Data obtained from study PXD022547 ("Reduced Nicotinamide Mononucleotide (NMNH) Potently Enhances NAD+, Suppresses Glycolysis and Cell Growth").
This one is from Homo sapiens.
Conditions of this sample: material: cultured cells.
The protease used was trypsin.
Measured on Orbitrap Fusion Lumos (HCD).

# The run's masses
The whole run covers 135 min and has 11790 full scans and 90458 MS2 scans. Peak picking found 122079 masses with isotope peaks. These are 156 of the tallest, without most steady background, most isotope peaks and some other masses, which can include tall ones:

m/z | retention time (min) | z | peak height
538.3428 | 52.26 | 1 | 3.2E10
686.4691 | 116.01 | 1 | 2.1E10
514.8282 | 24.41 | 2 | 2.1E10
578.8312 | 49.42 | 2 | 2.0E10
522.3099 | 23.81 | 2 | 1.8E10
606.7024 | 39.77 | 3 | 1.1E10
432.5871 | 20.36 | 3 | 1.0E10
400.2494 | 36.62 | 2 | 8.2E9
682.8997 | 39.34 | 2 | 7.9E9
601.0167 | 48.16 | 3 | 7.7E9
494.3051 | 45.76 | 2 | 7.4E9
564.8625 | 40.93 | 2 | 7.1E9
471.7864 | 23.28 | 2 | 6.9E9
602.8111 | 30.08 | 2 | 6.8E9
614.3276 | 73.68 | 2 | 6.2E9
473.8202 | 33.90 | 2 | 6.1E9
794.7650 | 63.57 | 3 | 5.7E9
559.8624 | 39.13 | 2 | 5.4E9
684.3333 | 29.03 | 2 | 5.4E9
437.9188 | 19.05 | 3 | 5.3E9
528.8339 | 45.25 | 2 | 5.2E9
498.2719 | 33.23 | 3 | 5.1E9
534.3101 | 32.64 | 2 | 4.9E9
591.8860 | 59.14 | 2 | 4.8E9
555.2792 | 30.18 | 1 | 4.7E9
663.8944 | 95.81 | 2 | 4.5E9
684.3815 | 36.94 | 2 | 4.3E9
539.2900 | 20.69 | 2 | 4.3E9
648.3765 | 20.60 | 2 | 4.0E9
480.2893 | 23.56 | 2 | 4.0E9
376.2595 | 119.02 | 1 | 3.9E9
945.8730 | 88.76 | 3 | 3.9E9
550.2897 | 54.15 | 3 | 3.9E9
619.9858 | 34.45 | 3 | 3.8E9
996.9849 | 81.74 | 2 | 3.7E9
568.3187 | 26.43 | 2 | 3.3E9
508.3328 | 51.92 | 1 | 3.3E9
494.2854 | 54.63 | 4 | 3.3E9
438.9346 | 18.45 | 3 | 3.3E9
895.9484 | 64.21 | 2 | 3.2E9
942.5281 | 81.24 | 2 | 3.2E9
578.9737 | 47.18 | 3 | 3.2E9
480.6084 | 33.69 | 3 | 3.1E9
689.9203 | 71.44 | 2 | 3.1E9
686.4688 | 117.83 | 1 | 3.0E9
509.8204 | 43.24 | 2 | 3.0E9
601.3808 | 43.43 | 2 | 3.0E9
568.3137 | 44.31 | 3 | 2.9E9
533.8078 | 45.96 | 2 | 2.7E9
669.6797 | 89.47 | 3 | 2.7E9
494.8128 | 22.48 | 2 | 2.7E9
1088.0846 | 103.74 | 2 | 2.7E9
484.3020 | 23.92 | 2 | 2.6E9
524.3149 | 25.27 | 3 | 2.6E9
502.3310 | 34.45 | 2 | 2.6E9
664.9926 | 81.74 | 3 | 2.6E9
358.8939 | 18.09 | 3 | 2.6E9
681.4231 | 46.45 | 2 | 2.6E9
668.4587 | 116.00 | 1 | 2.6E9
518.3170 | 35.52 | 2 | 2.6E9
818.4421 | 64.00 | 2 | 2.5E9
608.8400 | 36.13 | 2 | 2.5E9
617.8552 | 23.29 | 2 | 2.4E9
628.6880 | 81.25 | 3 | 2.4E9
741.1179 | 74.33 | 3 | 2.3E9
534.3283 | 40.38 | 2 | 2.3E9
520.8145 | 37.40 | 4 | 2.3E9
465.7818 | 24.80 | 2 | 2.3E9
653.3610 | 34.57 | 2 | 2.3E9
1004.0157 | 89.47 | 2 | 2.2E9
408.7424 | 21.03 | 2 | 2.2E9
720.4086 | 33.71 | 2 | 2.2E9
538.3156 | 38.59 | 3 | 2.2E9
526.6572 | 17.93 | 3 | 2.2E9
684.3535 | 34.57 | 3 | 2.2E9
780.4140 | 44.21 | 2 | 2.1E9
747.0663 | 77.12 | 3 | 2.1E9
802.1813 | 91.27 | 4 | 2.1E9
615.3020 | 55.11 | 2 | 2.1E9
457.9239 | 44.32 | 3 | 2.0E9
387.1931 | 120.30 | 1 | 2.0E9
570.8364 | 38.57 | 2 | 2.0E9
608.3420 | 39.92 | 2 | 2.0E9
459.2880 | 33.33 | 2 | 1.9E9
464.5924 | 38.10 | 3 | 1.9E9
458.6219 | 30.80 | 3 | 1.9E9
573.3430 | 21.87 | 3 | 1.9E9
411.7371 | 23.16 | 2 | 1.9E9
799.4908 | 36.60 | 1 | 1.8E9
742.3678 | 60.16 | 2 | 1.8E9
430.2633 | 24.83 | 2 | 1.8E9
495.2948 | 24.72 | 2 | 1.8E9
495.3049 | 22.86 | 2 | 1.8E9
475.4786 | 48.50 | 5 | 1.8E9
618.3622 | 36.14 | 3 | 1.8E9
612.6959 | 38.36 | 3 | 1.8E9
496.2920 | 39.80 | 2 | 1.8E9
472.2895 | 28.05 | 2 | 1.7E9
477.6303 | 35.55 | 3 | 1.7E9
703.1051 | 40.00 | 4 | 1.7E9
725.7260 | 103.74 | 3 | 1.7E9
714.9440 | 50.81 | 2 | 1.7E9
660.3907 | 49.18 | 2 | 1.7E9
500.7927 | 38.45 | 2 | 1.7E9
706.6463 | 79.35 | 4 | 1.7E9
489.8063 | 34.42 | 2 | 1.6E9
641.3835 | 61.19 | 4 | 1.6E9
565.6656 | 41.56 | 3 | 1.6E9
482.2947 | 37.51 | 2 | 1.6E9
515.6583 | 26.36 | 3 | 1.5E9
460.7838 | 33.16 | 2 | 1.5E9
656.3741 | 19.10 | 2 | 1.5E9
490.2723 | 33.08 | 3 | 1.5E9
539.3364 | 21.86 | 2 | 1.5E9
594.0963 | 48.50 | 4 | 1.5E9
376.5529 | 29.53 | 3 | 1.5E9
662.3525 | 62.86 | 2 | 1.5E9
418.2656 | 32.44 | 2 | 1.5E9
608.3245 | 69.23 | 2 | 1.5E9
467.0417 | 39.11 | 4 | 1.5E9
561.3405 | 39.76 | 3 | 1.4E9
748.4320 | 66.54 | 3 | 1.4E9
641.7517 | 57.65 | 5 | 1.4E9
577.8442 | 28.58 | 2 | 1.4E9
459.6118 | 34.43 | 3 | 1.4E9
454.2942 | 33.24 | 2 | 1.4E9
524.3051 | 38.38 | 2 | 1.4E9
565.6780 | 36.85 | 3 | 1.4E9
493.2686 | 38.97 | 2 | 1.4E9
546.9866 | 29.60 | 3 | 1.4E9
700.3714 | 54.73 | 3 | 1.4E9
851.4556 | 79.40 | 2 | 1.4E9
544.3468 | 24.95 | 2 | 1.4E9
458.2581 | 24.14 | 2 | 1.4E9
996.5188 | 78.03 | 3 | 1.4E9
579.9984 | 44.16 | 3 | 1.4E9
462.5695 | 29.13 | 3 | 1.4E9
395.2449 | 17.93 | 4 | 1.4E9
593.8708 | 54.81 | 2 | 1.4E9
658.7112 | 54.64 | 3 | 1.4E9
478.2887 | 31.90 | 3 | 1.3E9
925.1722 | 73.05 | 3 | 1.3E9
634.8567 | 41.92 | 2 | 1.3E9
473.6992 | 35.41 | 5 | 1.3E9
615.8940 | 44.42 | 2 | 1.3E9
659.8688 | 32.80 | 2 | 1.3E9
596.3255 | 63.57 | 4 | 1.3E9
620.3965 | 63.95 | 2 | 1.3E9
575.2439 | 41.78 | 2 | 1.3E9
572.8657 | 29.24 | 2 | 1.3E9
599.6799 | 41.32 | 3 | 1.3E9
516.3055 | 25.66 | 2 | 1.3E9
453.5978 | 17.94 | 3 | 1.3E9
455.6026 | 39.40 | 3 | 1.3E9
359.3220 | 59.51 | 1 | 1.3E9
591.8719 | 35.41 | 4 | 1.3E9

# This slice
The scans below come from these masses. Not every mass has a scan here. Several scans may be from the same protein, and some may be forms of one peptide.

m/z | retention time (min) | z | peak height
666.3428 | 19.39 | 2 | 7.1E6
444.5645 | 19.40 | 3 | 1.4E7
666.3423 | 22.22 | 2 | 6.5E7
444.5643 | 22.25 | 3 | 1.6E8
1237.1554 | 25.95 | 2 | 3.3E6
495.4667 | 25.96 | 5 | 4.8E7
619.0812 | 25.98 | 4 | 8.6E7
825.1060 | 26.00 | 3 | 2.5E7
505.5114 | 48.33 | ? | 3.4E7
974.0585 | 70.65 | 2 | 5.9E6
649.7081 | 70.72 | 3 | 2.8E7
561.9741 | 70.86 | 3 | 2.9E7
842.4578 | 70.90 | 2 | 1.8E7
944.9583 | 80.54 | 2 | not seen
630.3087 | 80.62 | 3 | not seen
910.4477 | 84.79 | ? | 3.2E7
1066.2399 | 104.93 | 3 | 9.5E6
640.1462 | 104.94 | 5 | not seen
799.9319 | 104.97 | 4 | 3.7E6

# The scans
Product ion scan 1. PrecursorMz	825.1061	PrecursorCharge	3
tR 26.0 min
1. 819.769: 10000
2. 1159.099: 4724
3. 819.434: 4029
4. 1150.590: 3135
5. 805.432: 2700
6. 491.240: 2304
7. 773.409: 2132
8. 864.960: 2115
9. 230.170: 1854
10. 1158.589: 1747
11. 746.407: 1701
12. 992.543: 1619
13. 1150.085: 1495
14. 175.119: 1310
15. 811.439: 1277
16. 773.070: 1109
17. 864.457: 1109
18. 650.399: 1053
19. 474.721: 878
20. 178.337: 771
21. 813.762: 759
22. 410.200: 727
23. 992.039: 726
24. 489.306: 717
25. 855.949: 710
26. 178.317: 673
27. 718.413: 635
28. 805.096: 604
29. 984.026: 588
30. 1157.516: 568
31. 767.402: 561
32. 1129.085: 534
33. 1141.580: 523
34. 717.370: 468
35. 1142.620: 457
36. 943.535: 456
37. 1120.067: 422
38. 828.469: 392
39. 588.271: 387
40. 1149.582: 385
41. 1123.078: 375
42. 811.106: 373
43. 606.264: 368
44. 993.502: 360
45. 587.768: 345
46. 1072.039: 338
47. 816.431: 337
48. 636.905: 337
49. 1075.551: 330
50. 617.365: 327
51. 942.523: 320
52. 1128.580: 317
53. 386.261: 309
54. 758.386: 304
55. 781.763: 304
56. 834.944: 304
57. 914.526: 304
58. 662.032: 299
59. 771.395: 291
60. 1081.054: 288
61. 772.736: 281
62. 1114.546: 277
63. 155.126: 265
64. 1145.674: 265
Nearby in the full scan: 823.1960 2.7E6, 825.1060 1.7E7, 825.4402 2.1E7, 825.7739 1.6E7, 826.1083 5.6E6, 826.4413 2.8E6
Peaks accounted for: 175.119 is y1 +R; 491.240 is y4 +MAN; 606.264 is y5 +D; 410.200 is y7^2+ +GR; 474.721 is y8^2+ +E; 587.768 is y10^2+ +PE; 864.457 is y13^2+ +PVK[TMT6plex]; 489.306 is b2 +MK[TMT6plex]; 617.365 is b3 +Q; 746.407 is b4 +E; 942.523 is b6 +PV; 650.399 is b7^2+ +K[TMT6plex]; 992.039 is b13^2+; 1150.085 is b16^2+ +MAN; 1157.516 is y10-NH3; 855.949 is y13-NH3^2+; 1141.580 is b16-NH3^2+; 718.413 is a4; 819.434 is precursor-NH3^3+; 230.170 is tag ion; 588.271 is y10^2+ iso1; 819.769 is precursor-NH3^3+ iso1; 864.960 is y13^2+ iso1; 992.543 is b13^2+ iso1; 1150.590 is b16^2+ iso1
Best match: MK[TMT6plex]QEPVK[TMT6plex]PEEGRDMANR (0.99)
From: Transforming protein RhoA (RHOA, P61586)

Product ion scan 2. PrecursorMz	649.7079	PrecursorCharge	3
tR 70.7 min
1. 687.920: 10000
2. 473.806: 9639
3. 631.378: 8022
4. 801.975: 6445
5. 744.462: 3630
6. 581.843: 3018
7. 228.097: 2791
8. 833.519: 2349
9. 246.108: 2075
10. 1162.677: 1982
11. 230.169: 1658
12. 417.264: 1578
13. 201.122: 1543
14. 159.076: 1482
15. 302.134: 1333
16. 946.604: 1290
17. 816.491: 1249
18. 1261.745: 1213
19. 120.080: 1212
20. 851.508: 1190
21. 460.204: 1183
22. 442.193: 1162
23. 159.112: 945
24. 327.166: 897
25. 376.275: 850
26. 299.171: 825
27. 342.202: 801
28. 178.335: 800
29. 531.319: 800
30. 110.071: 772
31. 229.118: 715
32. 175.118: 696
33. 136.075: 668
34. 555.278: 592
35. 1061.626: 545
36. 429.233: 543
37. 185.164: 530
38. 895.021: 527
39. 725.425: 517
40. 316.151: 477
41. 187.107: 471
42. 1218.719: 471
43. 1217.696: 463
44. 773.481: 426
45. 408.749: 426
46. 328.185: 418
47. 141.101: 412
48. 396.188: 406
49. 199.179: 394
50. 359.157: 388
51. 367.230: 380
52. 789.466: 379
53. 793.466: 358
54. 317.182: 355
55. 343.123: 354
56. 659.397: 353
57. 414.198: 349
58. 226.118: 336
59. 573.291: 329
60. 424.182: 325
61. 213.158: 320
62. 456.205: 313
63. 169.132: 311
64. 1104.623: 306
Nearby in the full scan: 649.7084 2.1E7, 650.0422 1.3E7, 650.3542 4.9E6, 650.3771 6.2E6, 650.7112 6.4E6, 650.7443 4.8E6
Peaks accounted for: 175.118 is y1 +R; 833.519 is y5; 417.264 is y5^2+; 946.604 is y6 +L; 473.806 is y6^2+; 1061.626 is y7 +D; 531.319 is y7^2+; 1162.677 is y8 +T; 581.843 is y8^2+; 1261.745 is y9 +V; 631.378 is y9^2+; 687.920 is y10^2+ +I; 744.462 is y11^2+ +I; 801.975 is y12^2+ +D; 851.508 is y13^2+ +V; 895.021 is y14^2+ +S; 159.076 is b2 +TG; 246.108 is b3 +S; 460.204 is b5 +VD; 573.291 is b6 +I; 816.491 is y5-NH3; 408.749 is y5-NH3^2+; 793.466 is y12-NH3^2+; 228.097 is b3-H2O; 327.166 is b4-H2O; 442.193 is b5-H2O; 555.278 is b6-H2O; 159.112 is internal-SV-CO; 185.164 is internal-IV-CO; 187.107 is internal-SV; 201.122 is internal-VT; 213.158 is internal-IV; 229.118 is internal-DI; 302.134 is internal-SVD; 316.151 is internal-VTD; 328.185 is internal-VDI; 342.202 is internal-DII; 359.157 is internal-GSVD; 429.233 is internal-IVTD; 120.080 is imm F; 230.169 is tag ion
Best match: TGSVDIIVTDLPFGK[TMT6plex]R (0.99)
From: tRNA (guanine(6)-N(2))-methyltransferase THUMP3 (THUMPD3, Q9BV44)

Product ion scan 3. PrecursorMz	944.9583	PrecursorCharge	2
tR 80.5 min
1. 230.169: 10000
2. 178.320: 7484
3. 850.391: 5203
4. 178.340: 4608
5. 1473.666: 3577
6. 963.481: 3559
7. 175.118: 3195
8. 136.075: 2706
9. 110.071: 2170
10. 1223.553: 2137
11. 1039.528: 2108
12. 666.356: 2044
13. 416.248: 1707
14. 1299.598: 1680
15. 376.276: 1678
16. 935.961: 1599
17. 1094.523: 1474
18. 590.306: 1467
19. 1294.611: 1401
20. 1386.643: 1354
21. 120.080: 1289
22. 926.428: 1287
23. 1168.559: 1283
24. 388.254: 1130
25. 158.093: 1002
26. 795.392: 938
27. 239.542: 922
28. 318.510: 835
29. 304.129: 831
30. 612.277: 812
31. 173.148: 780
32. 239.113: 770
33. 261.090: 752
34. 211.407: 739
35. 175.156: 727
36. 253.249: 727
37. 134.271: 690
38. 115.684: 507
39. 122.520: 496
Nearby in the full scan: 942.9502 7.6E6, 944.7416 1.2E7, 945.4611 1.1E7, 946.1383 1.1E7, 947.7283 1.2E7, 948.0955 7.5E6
Peaks accounted for: 175.118 is y1 +R; 666.356 is y6; 795.392 is y7 +E; 926.428 is y8 +M; 1039.528 is y9 +I; 1168.559 is y10 +E; 1299.598 is y11 +M; 1386.643 is y12 +S; 1473.666 is y13 +S; 416.248 is b1 +[TMT6plex]-W; 590.306 is b3 +SS; 850.391 is b5 +ME; 963.481 is b6 +I; 1094.523 is b7 +M; 1223.553 is b8 +E; 1294.611 is b9 +A; 158.093 is y1-NH3; 388.254 is a1; 935.961 is precursor-H2O^2+; 261.090 is internal-ME; 136.075 is imm Y; 230.169 is tag ion
Best match: [TMT6plex]-WSSMEIMEAYSVAR (0.99)
From: Voltage-gated potassium channel subunit beta-2 (KCNAB2, Q13303)

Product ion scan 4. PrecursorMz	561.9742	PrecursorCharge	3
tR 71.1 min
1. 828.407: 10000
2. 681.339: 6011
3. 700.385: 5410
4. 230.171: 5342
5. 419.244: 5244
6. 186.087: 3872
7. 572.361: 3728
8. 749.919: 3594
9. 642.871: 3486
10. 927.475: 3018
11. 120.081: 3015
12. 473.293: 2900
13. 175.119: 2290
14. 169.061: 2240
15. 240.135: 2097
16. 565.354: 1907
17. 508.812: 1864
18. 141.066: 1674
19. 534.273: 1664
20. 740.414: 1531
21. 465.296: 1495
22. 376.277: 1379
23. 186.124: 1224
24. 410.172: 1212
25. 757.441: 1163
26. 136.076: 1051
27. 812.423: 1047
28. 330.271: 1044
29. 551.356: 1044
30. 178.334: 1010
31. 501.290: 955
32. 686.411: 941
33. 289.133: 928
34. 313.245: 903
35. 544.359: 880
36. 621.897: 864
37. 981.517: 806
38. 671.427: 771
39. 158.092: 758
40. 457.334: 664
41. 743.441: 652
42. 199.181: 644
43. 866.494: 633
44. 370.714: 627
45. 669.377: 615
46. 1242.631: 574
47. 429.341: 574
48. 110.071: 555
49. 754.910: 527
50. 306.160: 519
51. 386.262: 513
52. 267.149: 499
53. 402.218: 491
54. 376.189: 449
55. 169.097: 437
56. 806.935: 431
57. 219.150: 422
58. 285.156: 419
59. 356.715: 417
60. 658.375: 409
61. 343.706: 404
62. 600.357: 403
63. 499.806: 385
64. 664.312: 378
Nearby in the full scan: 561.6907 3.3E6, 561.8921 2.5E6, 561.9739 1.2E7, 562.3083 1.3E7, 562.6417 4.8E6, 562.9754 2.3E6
Peaks accounted for: 175.119 is y1 +R; 306.160 is y2 +M; 419.244 is y3 +L; 534.273 is y4 +D; 681.339 is y5 +F; 828.407 is y6 +F; 927.475 is y7 +V; 642.871 is y8^2+ +K[TMT6plex]; 700.385 is y9^2+ +D; 749.919 is y10^2+ +V; 806.935 is y11^2+ +N; 186.087 is b2 +AN; 285.156 is b3 +V; 757.441 is b5 +DK[TMT6plex]; 289.133 is y2-NH3; 402.218 is y3-NH3; 664.312 is y5-NH3; 169.061 is b2-NH3; 740.414 is b5-NH3; 370.714 is b5-NH3^2+; 158.092 is a2; 376.189 is internal-FDL; 410.172 is internal-FFD; 429.341 is internal-K[TMT6plex]V-CO; 457.334 is internal-K[TMT6plex]V; 473.293 is internal-DK[TMT6plex]; 572.361 is internal-VDK[TMT6plex]; 671.427 is internal-VDK[TMT6plex]V; 120.081 is imm F; 230.171 is tag ion
Best match: ANVDK[TMT6plex]VFFDLMR (0.99)
From: Ras-related protein Ral-A (RALA, P11233) (or a close relative)

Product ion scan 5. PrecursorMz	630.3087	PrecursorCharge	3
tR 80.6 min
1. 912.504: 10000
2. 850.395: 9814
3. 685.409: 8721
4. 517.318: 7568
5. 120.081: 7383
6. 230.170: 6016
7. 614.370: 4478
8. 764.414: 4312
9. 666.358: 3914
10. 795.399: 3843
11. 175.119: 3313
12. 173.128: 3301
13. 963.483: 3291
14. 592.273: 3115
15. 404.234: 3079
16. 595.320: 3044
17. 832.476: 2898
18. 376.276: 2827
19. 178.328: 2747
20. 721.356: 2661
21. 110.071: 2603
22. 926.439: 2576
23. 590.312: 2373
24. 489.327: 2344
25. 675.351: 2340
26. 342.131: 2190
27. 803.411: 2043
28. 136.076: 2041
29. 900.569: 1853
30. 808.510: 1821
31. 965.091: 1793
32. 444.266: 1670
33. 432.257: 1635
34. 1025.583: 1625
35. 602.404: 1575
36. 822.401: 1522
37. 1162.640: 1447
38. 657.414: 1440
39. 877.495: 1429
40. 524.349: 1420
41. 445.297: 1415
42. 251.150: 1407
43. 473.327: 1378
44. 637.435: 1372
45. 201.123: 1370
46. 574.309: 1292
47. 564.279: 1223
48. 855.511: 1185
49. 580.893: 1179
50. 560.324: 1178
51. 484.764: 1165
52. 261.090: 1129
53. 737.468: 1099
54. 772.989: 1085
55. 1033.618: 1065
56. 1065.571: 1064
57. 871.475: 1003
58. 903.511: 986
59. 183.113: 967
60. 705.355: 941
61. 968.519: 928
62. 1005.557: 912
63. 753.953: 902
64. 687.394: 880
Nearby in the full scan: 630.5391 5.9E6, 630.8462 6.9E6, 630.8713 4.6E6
The same neutral mass as scan 3, at another charge and at about the same time. Shared peaks include that scan's b3, b5, b6, y1, y6, y7 and y8.
Peaks accounted for: 175.119 is y1 +R; 432.257 is y4 +SVA; 595.320 is y5 +Y; 666.358 is y6 +A; 795.399 is y7 +E; 926.439 is y8 +M; 590.312 is b3 +[TMT6plex]-WSS; 721.356 is b4 +M; 850.395 is b5 +E; 963.483 is b6 +I; 822.401 is a5; 136.076 is imm Y; 230.170 is tag ion
Best match: [TMT6plex]-WSSMEIMEAYSVAR (0.75) or [TMT6plex]-WSAM[Oxidation]EIMEAYSVAR (0.20)
From: Voltage-gated potassium channel subunit beta-2 (KCNAB2, Q13303), if the peptide is right

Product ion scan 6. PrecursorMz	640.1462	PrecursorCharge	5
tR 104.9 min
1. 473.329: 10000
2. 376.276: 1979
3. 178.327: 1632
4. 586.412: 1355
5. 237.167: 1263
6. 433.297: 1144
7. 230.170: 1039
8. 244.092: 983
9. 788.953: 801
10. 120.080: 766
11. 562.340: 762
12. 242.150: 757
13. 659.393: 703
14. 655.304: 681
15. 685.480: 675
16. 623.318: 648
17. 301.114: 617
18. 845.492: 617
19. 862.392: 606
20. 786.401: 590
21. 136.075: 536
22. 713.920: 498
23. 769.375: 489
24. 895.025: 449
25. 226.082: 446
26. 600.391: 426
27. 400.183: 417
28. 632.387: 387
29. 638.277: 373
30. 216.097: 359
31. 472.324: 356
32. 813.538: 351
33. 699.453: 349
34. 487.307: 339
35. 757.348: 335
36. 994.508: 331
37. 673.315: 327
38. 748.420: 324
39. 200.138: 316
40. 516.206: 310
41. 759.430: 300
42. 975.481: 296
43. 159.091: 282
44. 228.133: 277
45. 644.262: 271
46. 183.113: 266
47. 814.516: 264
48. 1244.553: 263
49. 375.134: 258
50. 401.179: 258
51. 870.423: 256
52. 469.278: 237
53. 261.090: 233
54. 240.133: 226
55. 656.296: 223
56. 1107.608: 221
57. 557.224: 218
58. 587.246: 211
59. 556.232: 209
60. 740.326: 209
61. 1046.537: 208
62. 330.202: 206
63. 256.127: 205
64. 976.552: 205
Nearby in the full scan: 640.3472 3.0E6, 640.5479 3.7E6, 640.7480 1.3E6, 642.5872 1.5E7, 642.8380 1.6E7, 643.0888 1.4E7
Peaks accounted for: 376.276 is y1 +K[TMT6plex]; 473.329 is y2 +P; 237.167 is y2^2+; 586.412 is y3 +L; 685.480 is y4 +V; 813.538 is y5 +Q; 244.092 is b2 +NE; 301.114 is b3 +G; 400.183 is b4 +V; 673.315 is b7 +SSV; 786.401 is b8 +L; 226.082 is b2-H2O; 556.232 is b6-H2O; 557.224 is b6-NH3; 655.304 is b7-H2O; 769.375 is b8-NH3; 216.097 is a2; 200.138 is internal-NI-CO; 228.133 is internal-NI; 242.150 is internal-QL; 261.090 is internal-ME; 375.134 is internal-MEN; 230.170 is tag ion
Best match: NEGVSSVLLGASNADQLMENIGAIQVLPK[TMT6plex] (0.90)
From: Voltage-gated potassium channel subunit beta-2 (KCNAB2, Q13303)

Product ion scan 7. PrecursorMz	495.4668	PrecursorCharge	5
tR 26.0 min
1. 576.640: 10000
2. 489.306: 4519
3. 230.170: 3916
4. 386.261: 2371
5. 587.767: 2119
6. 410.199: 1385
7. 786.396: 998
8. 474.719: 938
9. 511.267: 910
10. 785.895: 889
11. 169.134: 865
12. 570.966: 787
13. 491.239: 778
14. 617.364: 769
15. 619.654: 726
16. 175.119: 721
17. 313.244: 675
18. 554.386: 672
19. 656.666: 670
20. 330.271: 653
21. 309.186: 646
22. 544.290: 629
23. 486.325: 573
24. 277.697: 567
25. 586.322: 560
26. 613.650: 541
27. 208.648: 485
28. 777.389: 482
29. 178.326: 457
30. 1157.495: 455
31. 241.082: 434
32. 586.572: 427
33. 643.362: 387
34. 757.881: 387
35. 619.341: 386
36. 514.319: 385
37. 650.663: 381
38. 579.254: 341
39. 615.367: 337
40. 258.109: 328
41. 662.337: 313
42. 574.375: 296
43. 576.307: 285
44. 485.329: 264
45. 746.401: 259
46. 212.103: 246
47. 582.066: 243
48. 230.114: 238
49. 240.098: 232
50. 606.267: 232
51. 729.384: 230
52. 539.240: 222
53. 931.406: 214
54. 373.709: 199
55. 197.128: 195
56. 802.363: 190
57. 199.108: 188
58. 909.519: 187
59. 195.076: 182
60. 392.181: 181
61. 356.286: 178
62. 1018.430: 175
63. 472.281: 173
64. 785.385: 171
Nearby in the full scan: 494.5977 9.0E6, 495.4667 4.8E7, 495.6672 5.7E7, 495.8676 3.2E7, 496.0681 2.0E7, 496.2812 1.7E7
The same neutral mass as scan 1, at another charge and at about the same time. Recurring here: that scan's b3, b4, y1, y4, y5, y7^2+, y8^2+ and y10^2+.
Peaks accounted for: 175.119 is y1 +R; 491.239 is y4 +MAN; 606.267 is y5 +D; 410.199 is y7^2+ +GR; 474.719 is y8^2+ +E; 539.240 is y9^2+ +E; 587.767 is y10^2+ +P; 392.181 is y10^3+; 511.267 is y11^3+ +K[TMT6plex]; 544.290 is y12^3+ +V; 576.640 is y13^3+ +P; 619.654 is y14^3+ +E; 662.337 is y15^3+ +Q; 489.306 is b2 +MK[TMT6plex]; 617.364 is b3 +Q; 309.186 is b3^2+; 746.401 is b4 +E; 373.709 is b4^2+; 802.363 is y7-NH3; 931.406 is y8-NH3; 1157.495 is y10-NH3; 579.254 is y10-NH3^2+; 757.881 is y11-NH3^2+; 472.281 is b2-NH3; 729.384 is b4-NH3; 169.134 is internal-PV-CO; 197.128 is internal-PV; 230.114 is internal-QE-CO; 240.098 is internal-QE-H2O; 258.109 is internal-QE; 486.325 is internal-K[TMT6plex]Q; 554.386 is internal-PVK[TMT6plex]; 615.367 is internal-K[TMT6plex]QE; 909.519 is internal-PVK[TMT6plex]PEE; 230.170 is tag ion
Best match: MK[TMT6plex]QEPVK[TMT6plex]PEEGRDMANR (0.99)
From: Transforming protein RhoA (RHOA, P61586)

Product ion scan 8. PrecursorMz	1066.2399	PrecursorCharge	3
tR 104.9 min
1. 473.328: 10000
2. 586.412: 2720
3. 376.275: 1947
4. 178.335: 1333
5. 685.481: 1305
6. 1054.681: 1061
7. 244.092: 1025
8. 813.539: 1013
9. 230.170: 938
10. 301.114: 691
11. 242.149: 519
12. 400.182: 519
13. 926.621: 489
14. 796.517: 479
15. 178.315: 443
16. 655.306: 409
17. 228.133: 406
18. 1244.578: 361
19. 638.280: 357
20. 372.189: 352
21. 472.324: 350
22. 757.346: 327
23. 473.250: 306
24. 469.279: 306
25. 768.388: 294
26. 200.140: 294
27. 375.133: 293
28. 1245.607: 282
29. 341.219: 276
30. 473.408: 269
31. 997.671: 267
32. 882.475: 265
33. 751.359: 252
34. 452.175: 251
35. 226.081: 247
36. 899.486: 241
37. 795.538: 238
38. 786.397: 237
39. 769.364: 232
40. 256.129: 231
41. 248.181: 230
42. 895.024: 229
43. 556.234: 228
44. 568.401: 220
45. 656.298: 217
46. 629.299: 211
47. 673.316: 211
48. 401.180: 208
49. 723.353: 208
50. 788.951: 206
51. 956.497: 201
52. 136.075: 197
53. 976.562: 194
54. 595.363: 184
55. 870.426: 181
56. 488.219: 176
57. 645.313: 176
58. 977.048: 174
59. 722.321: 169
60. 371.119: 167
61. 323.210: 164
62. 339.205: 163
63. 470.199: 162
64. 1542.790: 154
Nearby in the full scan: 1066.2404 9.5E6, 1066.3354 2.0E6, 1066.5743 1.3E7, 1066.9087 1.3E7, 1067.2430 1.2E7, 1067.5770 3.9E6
The same neutral mass as scan 6, in a different charge state and at about the same time. Recurring here: scan 6's b4, b7, b8, y1, y2, y3, y4 and y5.
Peaks accounted for: 376.275 is y1 +K[TMT6plex]; 473.328 is y2 +P; 586.412 is y3 +L; 685.481 is y4 +V; 813.539 is y5 +Q; 926.621 is y6 +I; 1054.681 is y8 +GA; 244.092 is b2 +NE; 301.114 is b3 +G; 400.182 is b4 +V; 673.316 is b7 +SSV; 786.397 is b8 +L; 899.486 is b9 +L; 956.497 is b10 +G; 568.401 is y3-H2O; 796.517 is y5-NH3; 226.081 is b2-H2O; 556.234 is b6-H2O; 655.306 is b7-H2O; 768.388 is b8-H2O; 769.364 is b8-NH3; 372.189 is a4; 200.140 is internal-NI-CO; 228.133 is internal-NI; 242.149 is internal-QL; 341.219 is internal-IQV; 375.133 is internal-MEN; 488.219 is internal-DQLM; 230.170 is tag ion
Best match: NEGVSSVLLGASNADQLMENIGAIQVLPK[TMT6plex] (0.99)
From: Voltage-gated potassium channel subunit beta-2 (KCNAB2, Q13303)

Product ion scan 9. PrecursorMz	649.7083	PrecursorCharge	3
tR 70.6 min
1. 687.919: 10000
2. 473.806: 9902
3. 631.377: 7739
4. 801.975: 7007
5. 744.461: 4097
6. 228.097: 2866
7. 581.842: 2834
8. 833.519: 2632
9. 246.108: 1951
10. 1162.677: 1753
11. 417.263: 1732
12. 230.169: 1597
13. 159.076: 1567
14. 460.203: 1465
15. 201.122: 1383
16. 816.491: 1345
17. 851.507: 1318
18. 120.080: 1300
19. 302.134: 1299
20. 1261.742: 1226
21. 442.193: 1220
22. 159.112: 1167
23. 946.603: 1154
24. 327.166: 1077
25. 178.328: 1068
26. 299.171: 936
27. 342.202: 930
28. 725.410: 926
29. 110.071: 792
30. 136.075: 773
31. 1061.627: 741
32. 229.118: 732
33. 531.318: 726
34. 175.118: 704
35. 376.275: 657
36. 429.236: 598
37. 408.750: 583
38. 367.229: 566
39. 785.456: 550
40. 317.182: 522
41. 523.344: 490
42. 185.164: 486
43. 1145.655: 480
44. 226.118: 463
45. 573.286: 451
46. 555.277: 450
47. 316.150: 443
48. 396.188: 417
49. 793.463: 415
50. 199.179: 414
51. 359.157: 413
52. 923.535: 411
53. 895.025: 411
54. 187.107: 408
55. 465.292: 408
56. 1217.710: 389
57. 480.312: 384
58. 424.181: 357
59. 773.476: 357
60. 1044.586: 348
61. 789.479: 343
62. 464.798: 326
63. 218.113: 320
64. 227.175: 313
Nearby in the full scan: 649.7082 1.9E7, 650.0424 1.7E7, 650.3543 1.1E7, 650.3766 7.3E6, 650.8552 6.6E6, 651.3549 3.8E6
Same precursor as scan 2 and at about the same time. The peaks in common include scan 2's y8^2+, y9, y9^2+, y10^2+, y11^2+, y12^2+, y13^2+ and y14^2+.
Peaks accounted for: 175.118 is y1 +R; 833.519 is y5; 417.263 is y5^2+; 946.603 is y6 +L; 473.806 is y6^2+; 1061.627 is y7 +D; 531.318 is y7^2+; 1162.677 is y8 +T; 581.842 is y8^2+; 1261.742 is y9 +V; 631.377 is y9^2+; 687.919 is y10^2+ +I; 744.461 is y11^2+ +I; 801.975 is y12^2+ +D; 851.507 is y13^2+ +V; 895.025 is y14^2+ +S; 923.535 is y15^2+ +G; 159.076 is b2 +TG; 246.108 is b3 +S; 460.203 is b5 +VD; 573.286 is b6 +I; 816.491 is y5-NH3; 408.750 is y5-NH3^2+; 465.292 is y6-NH3^2+; 1145.655 is y8-NH3; 793.463 is y12-NH3^2+; 228.097 is b3-H2O; 327.166 is b4-H2O; 442.193 is b5-H2O; 555.277 is b6-H2O; 218.113 is a3; 159.112 is internal-SV-CO; 187.107 is internal-SV; 199.179 is internal-II-CO; 201.122 is internal-VT; 227.175 is internal-II; 229.118 is internal-DI; 302.134 is internal-SVD; 316.150 is internal-VTD; 342.202 is internal-DII; 359.157 is internal-GSVD; 429.236 is internal-IVTD; 120.080 is imm F; 230.169 is tag ion
Best match: TGSVDIIVTDLPFGK[TMT6plex]R (0.99)
From: tRNA (guanine(6)-N(2))-methyltransferase THUMP3 (THUMPD3, Q9BV44)

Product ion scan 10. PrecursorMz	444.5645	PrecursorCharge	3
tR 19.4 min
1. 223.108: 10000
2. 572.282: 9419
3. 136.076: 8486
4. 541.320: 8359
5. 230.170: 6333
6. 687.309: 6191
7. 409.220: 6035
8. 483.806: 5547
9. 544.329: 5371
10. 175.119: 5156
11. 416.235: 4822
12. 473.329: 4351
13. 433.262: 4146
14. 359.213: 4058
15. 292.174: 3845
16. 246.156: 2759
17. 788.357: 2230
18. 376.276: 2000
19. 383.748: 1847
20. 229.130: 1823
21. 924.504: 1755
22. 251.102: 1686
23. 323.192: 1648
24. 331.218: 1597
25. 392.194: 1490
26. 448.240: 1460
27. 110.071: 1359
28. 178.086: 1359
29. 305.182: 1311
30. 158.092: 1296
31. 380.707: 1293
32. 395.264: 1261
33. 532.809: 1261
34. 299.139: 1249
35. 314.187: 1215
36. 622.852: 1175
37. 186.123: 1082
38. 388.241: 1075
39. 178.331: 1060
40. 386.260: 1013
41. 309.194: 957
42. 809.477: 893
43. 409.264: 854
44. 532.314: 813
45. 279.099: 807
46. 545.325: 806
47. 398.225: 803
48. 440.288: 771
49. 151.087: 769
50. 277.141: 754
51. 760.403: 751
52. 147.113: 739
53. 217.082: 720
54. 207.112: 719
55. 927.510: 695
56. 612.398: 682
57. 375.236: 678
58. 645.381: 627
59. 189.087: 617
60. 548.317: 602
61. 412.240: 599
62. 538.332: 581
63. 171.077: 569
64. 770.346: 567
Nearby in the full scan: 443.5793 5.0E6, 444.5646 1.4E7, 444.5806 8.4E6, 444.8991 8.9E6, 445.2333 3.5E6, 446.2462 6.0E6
Peaks accounted for: 175.119 is y1 +R; 246.156 is y2 +A; 409.220 is y3 +Y; 572.282 is y4 +Y; 687.309 is y5 +D; 788.357 is y6 +T; 544.329 is b3 +EGK[TMT6plex]; 645.381 is b4 +T; 323.192 is b4^2+; 760.403 is b5 +D; 380.707 is b5^2+; 158.092 is y1-NH3; 229.130 is y2-NH3; 392.194 is y3-NH3; 770.346 is y6-H2O; 314.187 is b4-H2O^2+; 136.076 is imm Y; 230.170 is tag ion
Best match: EGK[TMT6plex]TDYYAR (0.99)
From: Large ribosomal subunit protein uL18 (RPL5, P46777)

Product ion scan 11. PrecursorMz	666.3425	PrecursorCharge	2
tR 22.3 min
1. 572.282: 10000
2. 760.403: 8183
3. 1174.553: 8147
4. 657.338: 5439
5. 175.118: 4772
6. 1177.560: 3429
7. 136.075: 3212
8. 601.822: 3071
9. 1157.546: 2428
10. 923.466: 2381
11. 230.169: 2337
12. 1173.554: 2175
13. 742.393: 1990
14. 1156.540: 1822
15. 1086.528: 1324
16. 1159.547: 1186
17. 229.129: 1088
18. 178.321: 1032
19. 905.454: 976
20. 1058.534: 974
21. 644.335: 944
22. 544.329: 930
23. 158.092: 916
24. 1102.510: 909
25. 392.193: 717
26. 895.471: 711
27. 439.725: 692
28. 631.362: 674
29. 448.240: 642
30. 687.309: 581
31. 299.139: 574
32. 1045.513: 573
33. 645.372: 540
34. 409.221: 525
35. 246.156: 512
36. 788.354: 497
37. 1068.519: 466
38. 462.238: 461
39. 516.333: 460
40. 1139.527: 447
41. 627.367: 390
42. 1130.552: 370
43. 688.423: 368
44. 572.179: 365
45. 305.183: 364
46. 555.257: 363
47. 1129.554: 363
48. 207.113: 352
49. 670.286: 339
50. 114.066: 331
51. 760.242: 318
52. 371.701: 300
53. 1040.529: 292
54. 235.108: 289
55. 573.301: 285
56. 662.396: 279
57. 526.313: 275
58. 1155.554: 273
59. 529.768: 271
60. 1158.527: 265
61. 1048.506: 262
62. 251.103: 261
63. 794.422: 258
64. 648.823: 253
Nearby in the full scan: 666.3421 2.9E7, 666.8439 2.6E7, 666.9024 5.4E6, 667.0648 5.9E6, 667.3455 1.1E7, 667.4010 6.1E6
Same neutral mass as scan 10, in a different charge state, but 3 min later. Recurring here: that scan's b4, b5, y1, y2, y3, y4, y5 and y6.
Peaks accounted for: 175.118 is y1 +R; 246.156 is y2 +A; 409.221 is y3 +Y; 572.282 is y4 +Y; 687.309 is y5 +D; 788.354 is y6 +T; 601.822 is y8^2+ +GK[TMT6plex]; 544.329 is b3 +EGK[TMT6plex]; 645.372 is b4 +T; 760.403 is b5 +D; 923.466 is b6 +Y; 462.238 is b6^2+; 1086.528 is b7 +Y; 158.092 is y1-NH3; 229.129 is y2-NH3; 392.193 is y3-NH3; 555.257 is y4-NH3; 670.286 is y5-NH3; 526.313 is b3-H2O; 627.367 is b4-H2O; 742.393 is b5-H2O; 371.701 is b5-H2O^2+; 905.454 is b6-H2O; 1068.519 is b7-H2O; 516.333 is a3; 895.471 is a6; 1058.534 is a7; 657.338 is precursor-H2O^2+; 207.113 is internal-YA-CO; 235.108 is internal-YA; 631.362 is internal-GK[TMT6plex]TD; 136.075 is imm Y; 230.169 is tag ion
Best match: EGK[TMT6plex]TDYYAR (0.99)
From: Large ribosomal subunit protein uL18 (RPL5, P46777)

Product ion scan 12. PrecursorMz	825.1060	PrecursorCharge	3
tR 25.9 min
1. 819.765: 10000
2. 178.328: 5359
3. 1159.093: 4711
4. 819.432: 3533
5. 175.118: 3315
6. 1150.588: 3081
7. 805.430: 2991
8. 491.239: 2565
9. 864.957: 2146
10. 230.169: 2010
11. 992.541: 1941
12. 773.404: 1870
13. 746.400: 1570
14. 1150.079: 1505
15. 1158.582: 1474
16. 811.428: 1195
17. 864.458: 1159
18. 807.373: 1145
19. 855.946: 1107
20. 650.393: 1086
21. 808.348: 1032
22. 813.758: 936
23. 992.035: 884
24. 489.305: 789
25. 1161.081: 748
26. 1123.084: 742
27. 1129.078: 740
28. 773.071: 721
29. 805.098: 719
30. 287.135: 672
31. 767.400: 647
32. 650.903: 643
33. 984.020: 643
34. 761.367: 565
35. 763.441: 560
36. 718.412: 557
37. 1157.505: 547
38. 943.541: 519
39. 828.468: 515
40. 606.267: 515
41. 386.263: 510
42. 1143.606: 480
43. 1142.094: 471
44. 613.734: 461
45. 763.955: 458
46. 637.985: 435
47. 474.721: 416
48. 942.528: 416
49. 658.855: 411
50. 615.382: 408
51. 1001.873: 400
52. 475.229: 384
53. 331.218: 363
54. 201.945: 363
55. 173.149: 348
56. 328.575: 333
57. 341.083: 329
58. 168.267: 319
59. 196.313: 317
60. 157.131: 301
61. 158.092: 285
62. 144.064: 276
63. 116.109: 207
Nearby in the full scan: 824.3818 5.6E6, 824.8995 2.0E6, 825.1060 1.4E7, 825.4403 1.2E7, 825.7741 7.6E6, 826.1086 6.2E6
The same precursor as scan 1 and at about the same time. Shared peaks include scan 1's b7^2+, b13^2+, b16^2+, y1, y4, y5, y8^2+ and y13^2+.
Peaks accounted for: 175.118 is y1 +R; 491.239 is y4 +MAN; 606.267 is y5 +D; 474.721 is y8^2+ +EGR; 864.458 is y13^2+; 489.305 is b2 +MK[TMT6plex]; 746.400 is b4 +QE; 942.528 is b6 +PV; 650.393 is b7^2+ +K[TMT6plex]; 763.441 is b9^2+ +PE; 992.035 is b13^2+; 1150.079 is b16^2+ +MAN; 158.092 is y1-NH3; 1157.505 is y10-NH3; 855.946 is y13-NH3^2+; 984.020 is y15-H2O^2+; 718.412 is a4; 819.432 is precursor-NH3^3+; 230.169 is tag ion; 819.765 is precursor-NH3^3+ iso1; 864.957 is y13^2+ iso1; 992.541 is b13^2+ iso1; 1150.588 is b16^2+ iso1
Best match: MK[TMT6plex]QEPVK[TMT6plex]PEEGRDMANR (0.99)
From: Transforming protein RhoA (RHOA, P61586)

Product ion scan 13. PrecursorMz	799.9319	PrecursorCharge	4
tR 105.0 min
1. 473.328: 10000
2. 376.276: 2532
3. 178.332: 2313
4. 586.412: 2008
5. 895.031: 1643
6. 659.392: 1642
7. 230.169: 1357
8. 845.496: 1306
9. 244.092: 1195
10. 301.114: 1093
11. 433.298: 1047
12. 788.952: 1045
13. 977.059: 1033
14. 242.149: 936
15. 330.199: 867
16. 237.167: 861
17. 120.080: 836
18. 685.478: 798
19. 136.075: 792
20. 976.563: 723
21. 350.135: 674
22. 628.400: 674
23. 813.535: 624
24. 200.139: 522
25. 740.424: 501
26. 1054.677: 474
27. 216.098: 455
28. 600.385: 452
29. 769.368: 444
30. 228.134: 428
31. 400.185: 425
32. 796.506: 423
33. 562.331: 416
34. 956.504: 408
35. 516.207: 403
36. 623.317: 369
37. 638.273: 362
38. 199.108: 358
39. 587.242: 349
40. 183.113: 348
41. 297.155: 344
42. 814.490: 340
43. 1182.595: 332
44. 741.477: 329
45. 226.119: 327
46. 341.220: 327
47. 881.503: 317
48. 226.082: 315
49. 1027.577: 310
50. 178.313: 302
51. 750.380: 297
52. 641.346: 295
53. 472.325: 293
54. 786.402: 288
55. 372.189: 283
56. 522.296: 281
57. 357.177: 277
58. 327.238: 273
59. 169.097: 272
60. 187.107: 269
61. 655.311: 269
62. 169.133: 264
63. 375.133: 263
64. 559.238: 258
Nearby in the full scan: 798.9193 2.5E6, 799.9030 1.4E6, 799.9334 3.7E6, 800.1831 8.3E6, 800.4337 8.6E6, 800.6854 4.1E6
The same neutral mass as scan 8, at another charge and at about the same time. Recurring here: scan 8's b8, b10, y1, y2, y3, y4, y5 and y8.
Peaks accounted for: 376.276 is y1 +K[TMT6plex]; 473.328 is y2 +P; 237.167 is y2^2+; 586.412 is y3 +L; 685.478 is y4 +V; 813.535 is y5 +Q; 1054.677 is y8 +GAI; 244.092 is b2 +NE; 301.114 is b3 +G; 400.185 is b4 +V; 786.402 is b8; 956.504 is b10 +LG; 796.506 is y5-NH3; 226.082 is b2-H2O; 769.368 is b8-NH3; 216.098 is a2; 372.189 is a4; 169.097 is internal-VS-H2O; 187.107 is internal-VS; 200.139 is internal-NI-CO; 228.134 is internal-NI; 242.149 is internal-QL; 341.220 is internal-IQV; 357.177 is internal-DQL; 375.133 is internal-MEN; 230.169 is tag ion
Best match: NEGVSSVLLGASNADQLMENIGAIQVLPK[TMT6plex] (0.90)
From: Voltage-gated potassium channel subunit beta-2 (KCNAB2, Q13303)

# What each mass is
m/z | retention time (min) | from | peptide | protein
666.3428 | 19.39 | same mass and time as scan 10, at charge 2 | EGK[TMT6plex]TDYYAR | RPL5
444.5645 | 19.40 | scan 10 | EGK[TMT6plex]TDYYAR | RPL5
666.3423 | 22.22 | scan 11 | EGK[TMT6plex]TDYYAR | RPL5
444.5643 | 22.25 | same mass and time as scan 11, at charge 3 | EGK[TMT6plex]TDYYAR | RPL5
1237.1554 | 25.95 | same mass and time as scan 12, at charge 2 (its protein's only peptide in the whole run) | MK[TMT6plex]QEPVK[TMT6plex]PEEGRDMANR | RHOA (rests on one peptide)
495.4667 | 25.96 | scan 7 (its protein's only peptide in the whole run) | MK[TMT6plex]QEPVK[TMT6plex]PEEGRDMANR | RHOA (rests on one peptide)
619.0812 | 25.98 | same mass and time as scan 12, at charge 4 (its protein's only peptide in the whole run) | MK[TMT6plex]QEPVK[TMT6plex]PEEGRDMANR | RHOA (rests on one peptide)
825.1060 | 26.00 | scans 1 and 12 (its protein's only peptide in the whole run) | MK[TMT6plex]QEPVK[TMT6plex]PEEGRDMANR | RHOA (rests on one peptide)
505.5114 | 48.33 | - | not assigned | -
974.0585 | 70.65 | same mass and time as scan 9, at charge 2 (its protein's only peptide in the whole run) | TGSVDIIVTDLPFGK[TMT6plex]R | THUMPD3 (rests on one peptide)
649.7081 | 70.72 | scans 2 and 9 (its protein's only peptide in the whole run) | TGSVDIIVTDLPFGK[TMT6plex]R | THUMPD3 (rests on one peptide)
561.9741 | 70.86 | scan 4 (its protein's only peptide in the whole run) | ANVDK[TMT6plex]VFFDLMR | RALA (or a close relative) (rests on one peptide)
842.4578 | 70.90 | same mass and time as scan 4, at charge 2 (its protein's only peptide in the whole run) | ANVDK[TMT6plex]VFFDLMR | RALA (or a close relative) (rests on one peptide)
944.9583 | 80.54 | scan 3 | [TMT6plex]-WSSMEIMEAYSVAR | KCNAB2
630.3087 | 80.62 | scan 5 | [TMT6plex]-WSSMEIMEAYSVAR (uncertain) | KCNAB2, if the peptide is right
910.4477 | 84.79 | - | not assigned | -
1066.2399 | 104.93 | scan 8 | NEGVSSVLLGASNADQLMENIGAIQVLPK[TMT6plex] | KCNAB2
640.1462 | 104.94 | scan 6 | NEGVSSVLLGASNADQLMENIGAIQVLPK[TMT6plex] | KCNAB2
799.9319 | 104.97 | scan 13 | NEGVSSVLLGASNADQLMENIGAIQVLPK[TMT6plex] | KCNAB2

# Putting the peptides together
- Scans 3, 6, 8 and 13: 2 peptides of Voltage-gated potassium channel subunit beta-2 (KCNAB2, Q13303). These scans cover residues 190-203 and 314-342 of its 367 residues. Scan 5 may belong here too.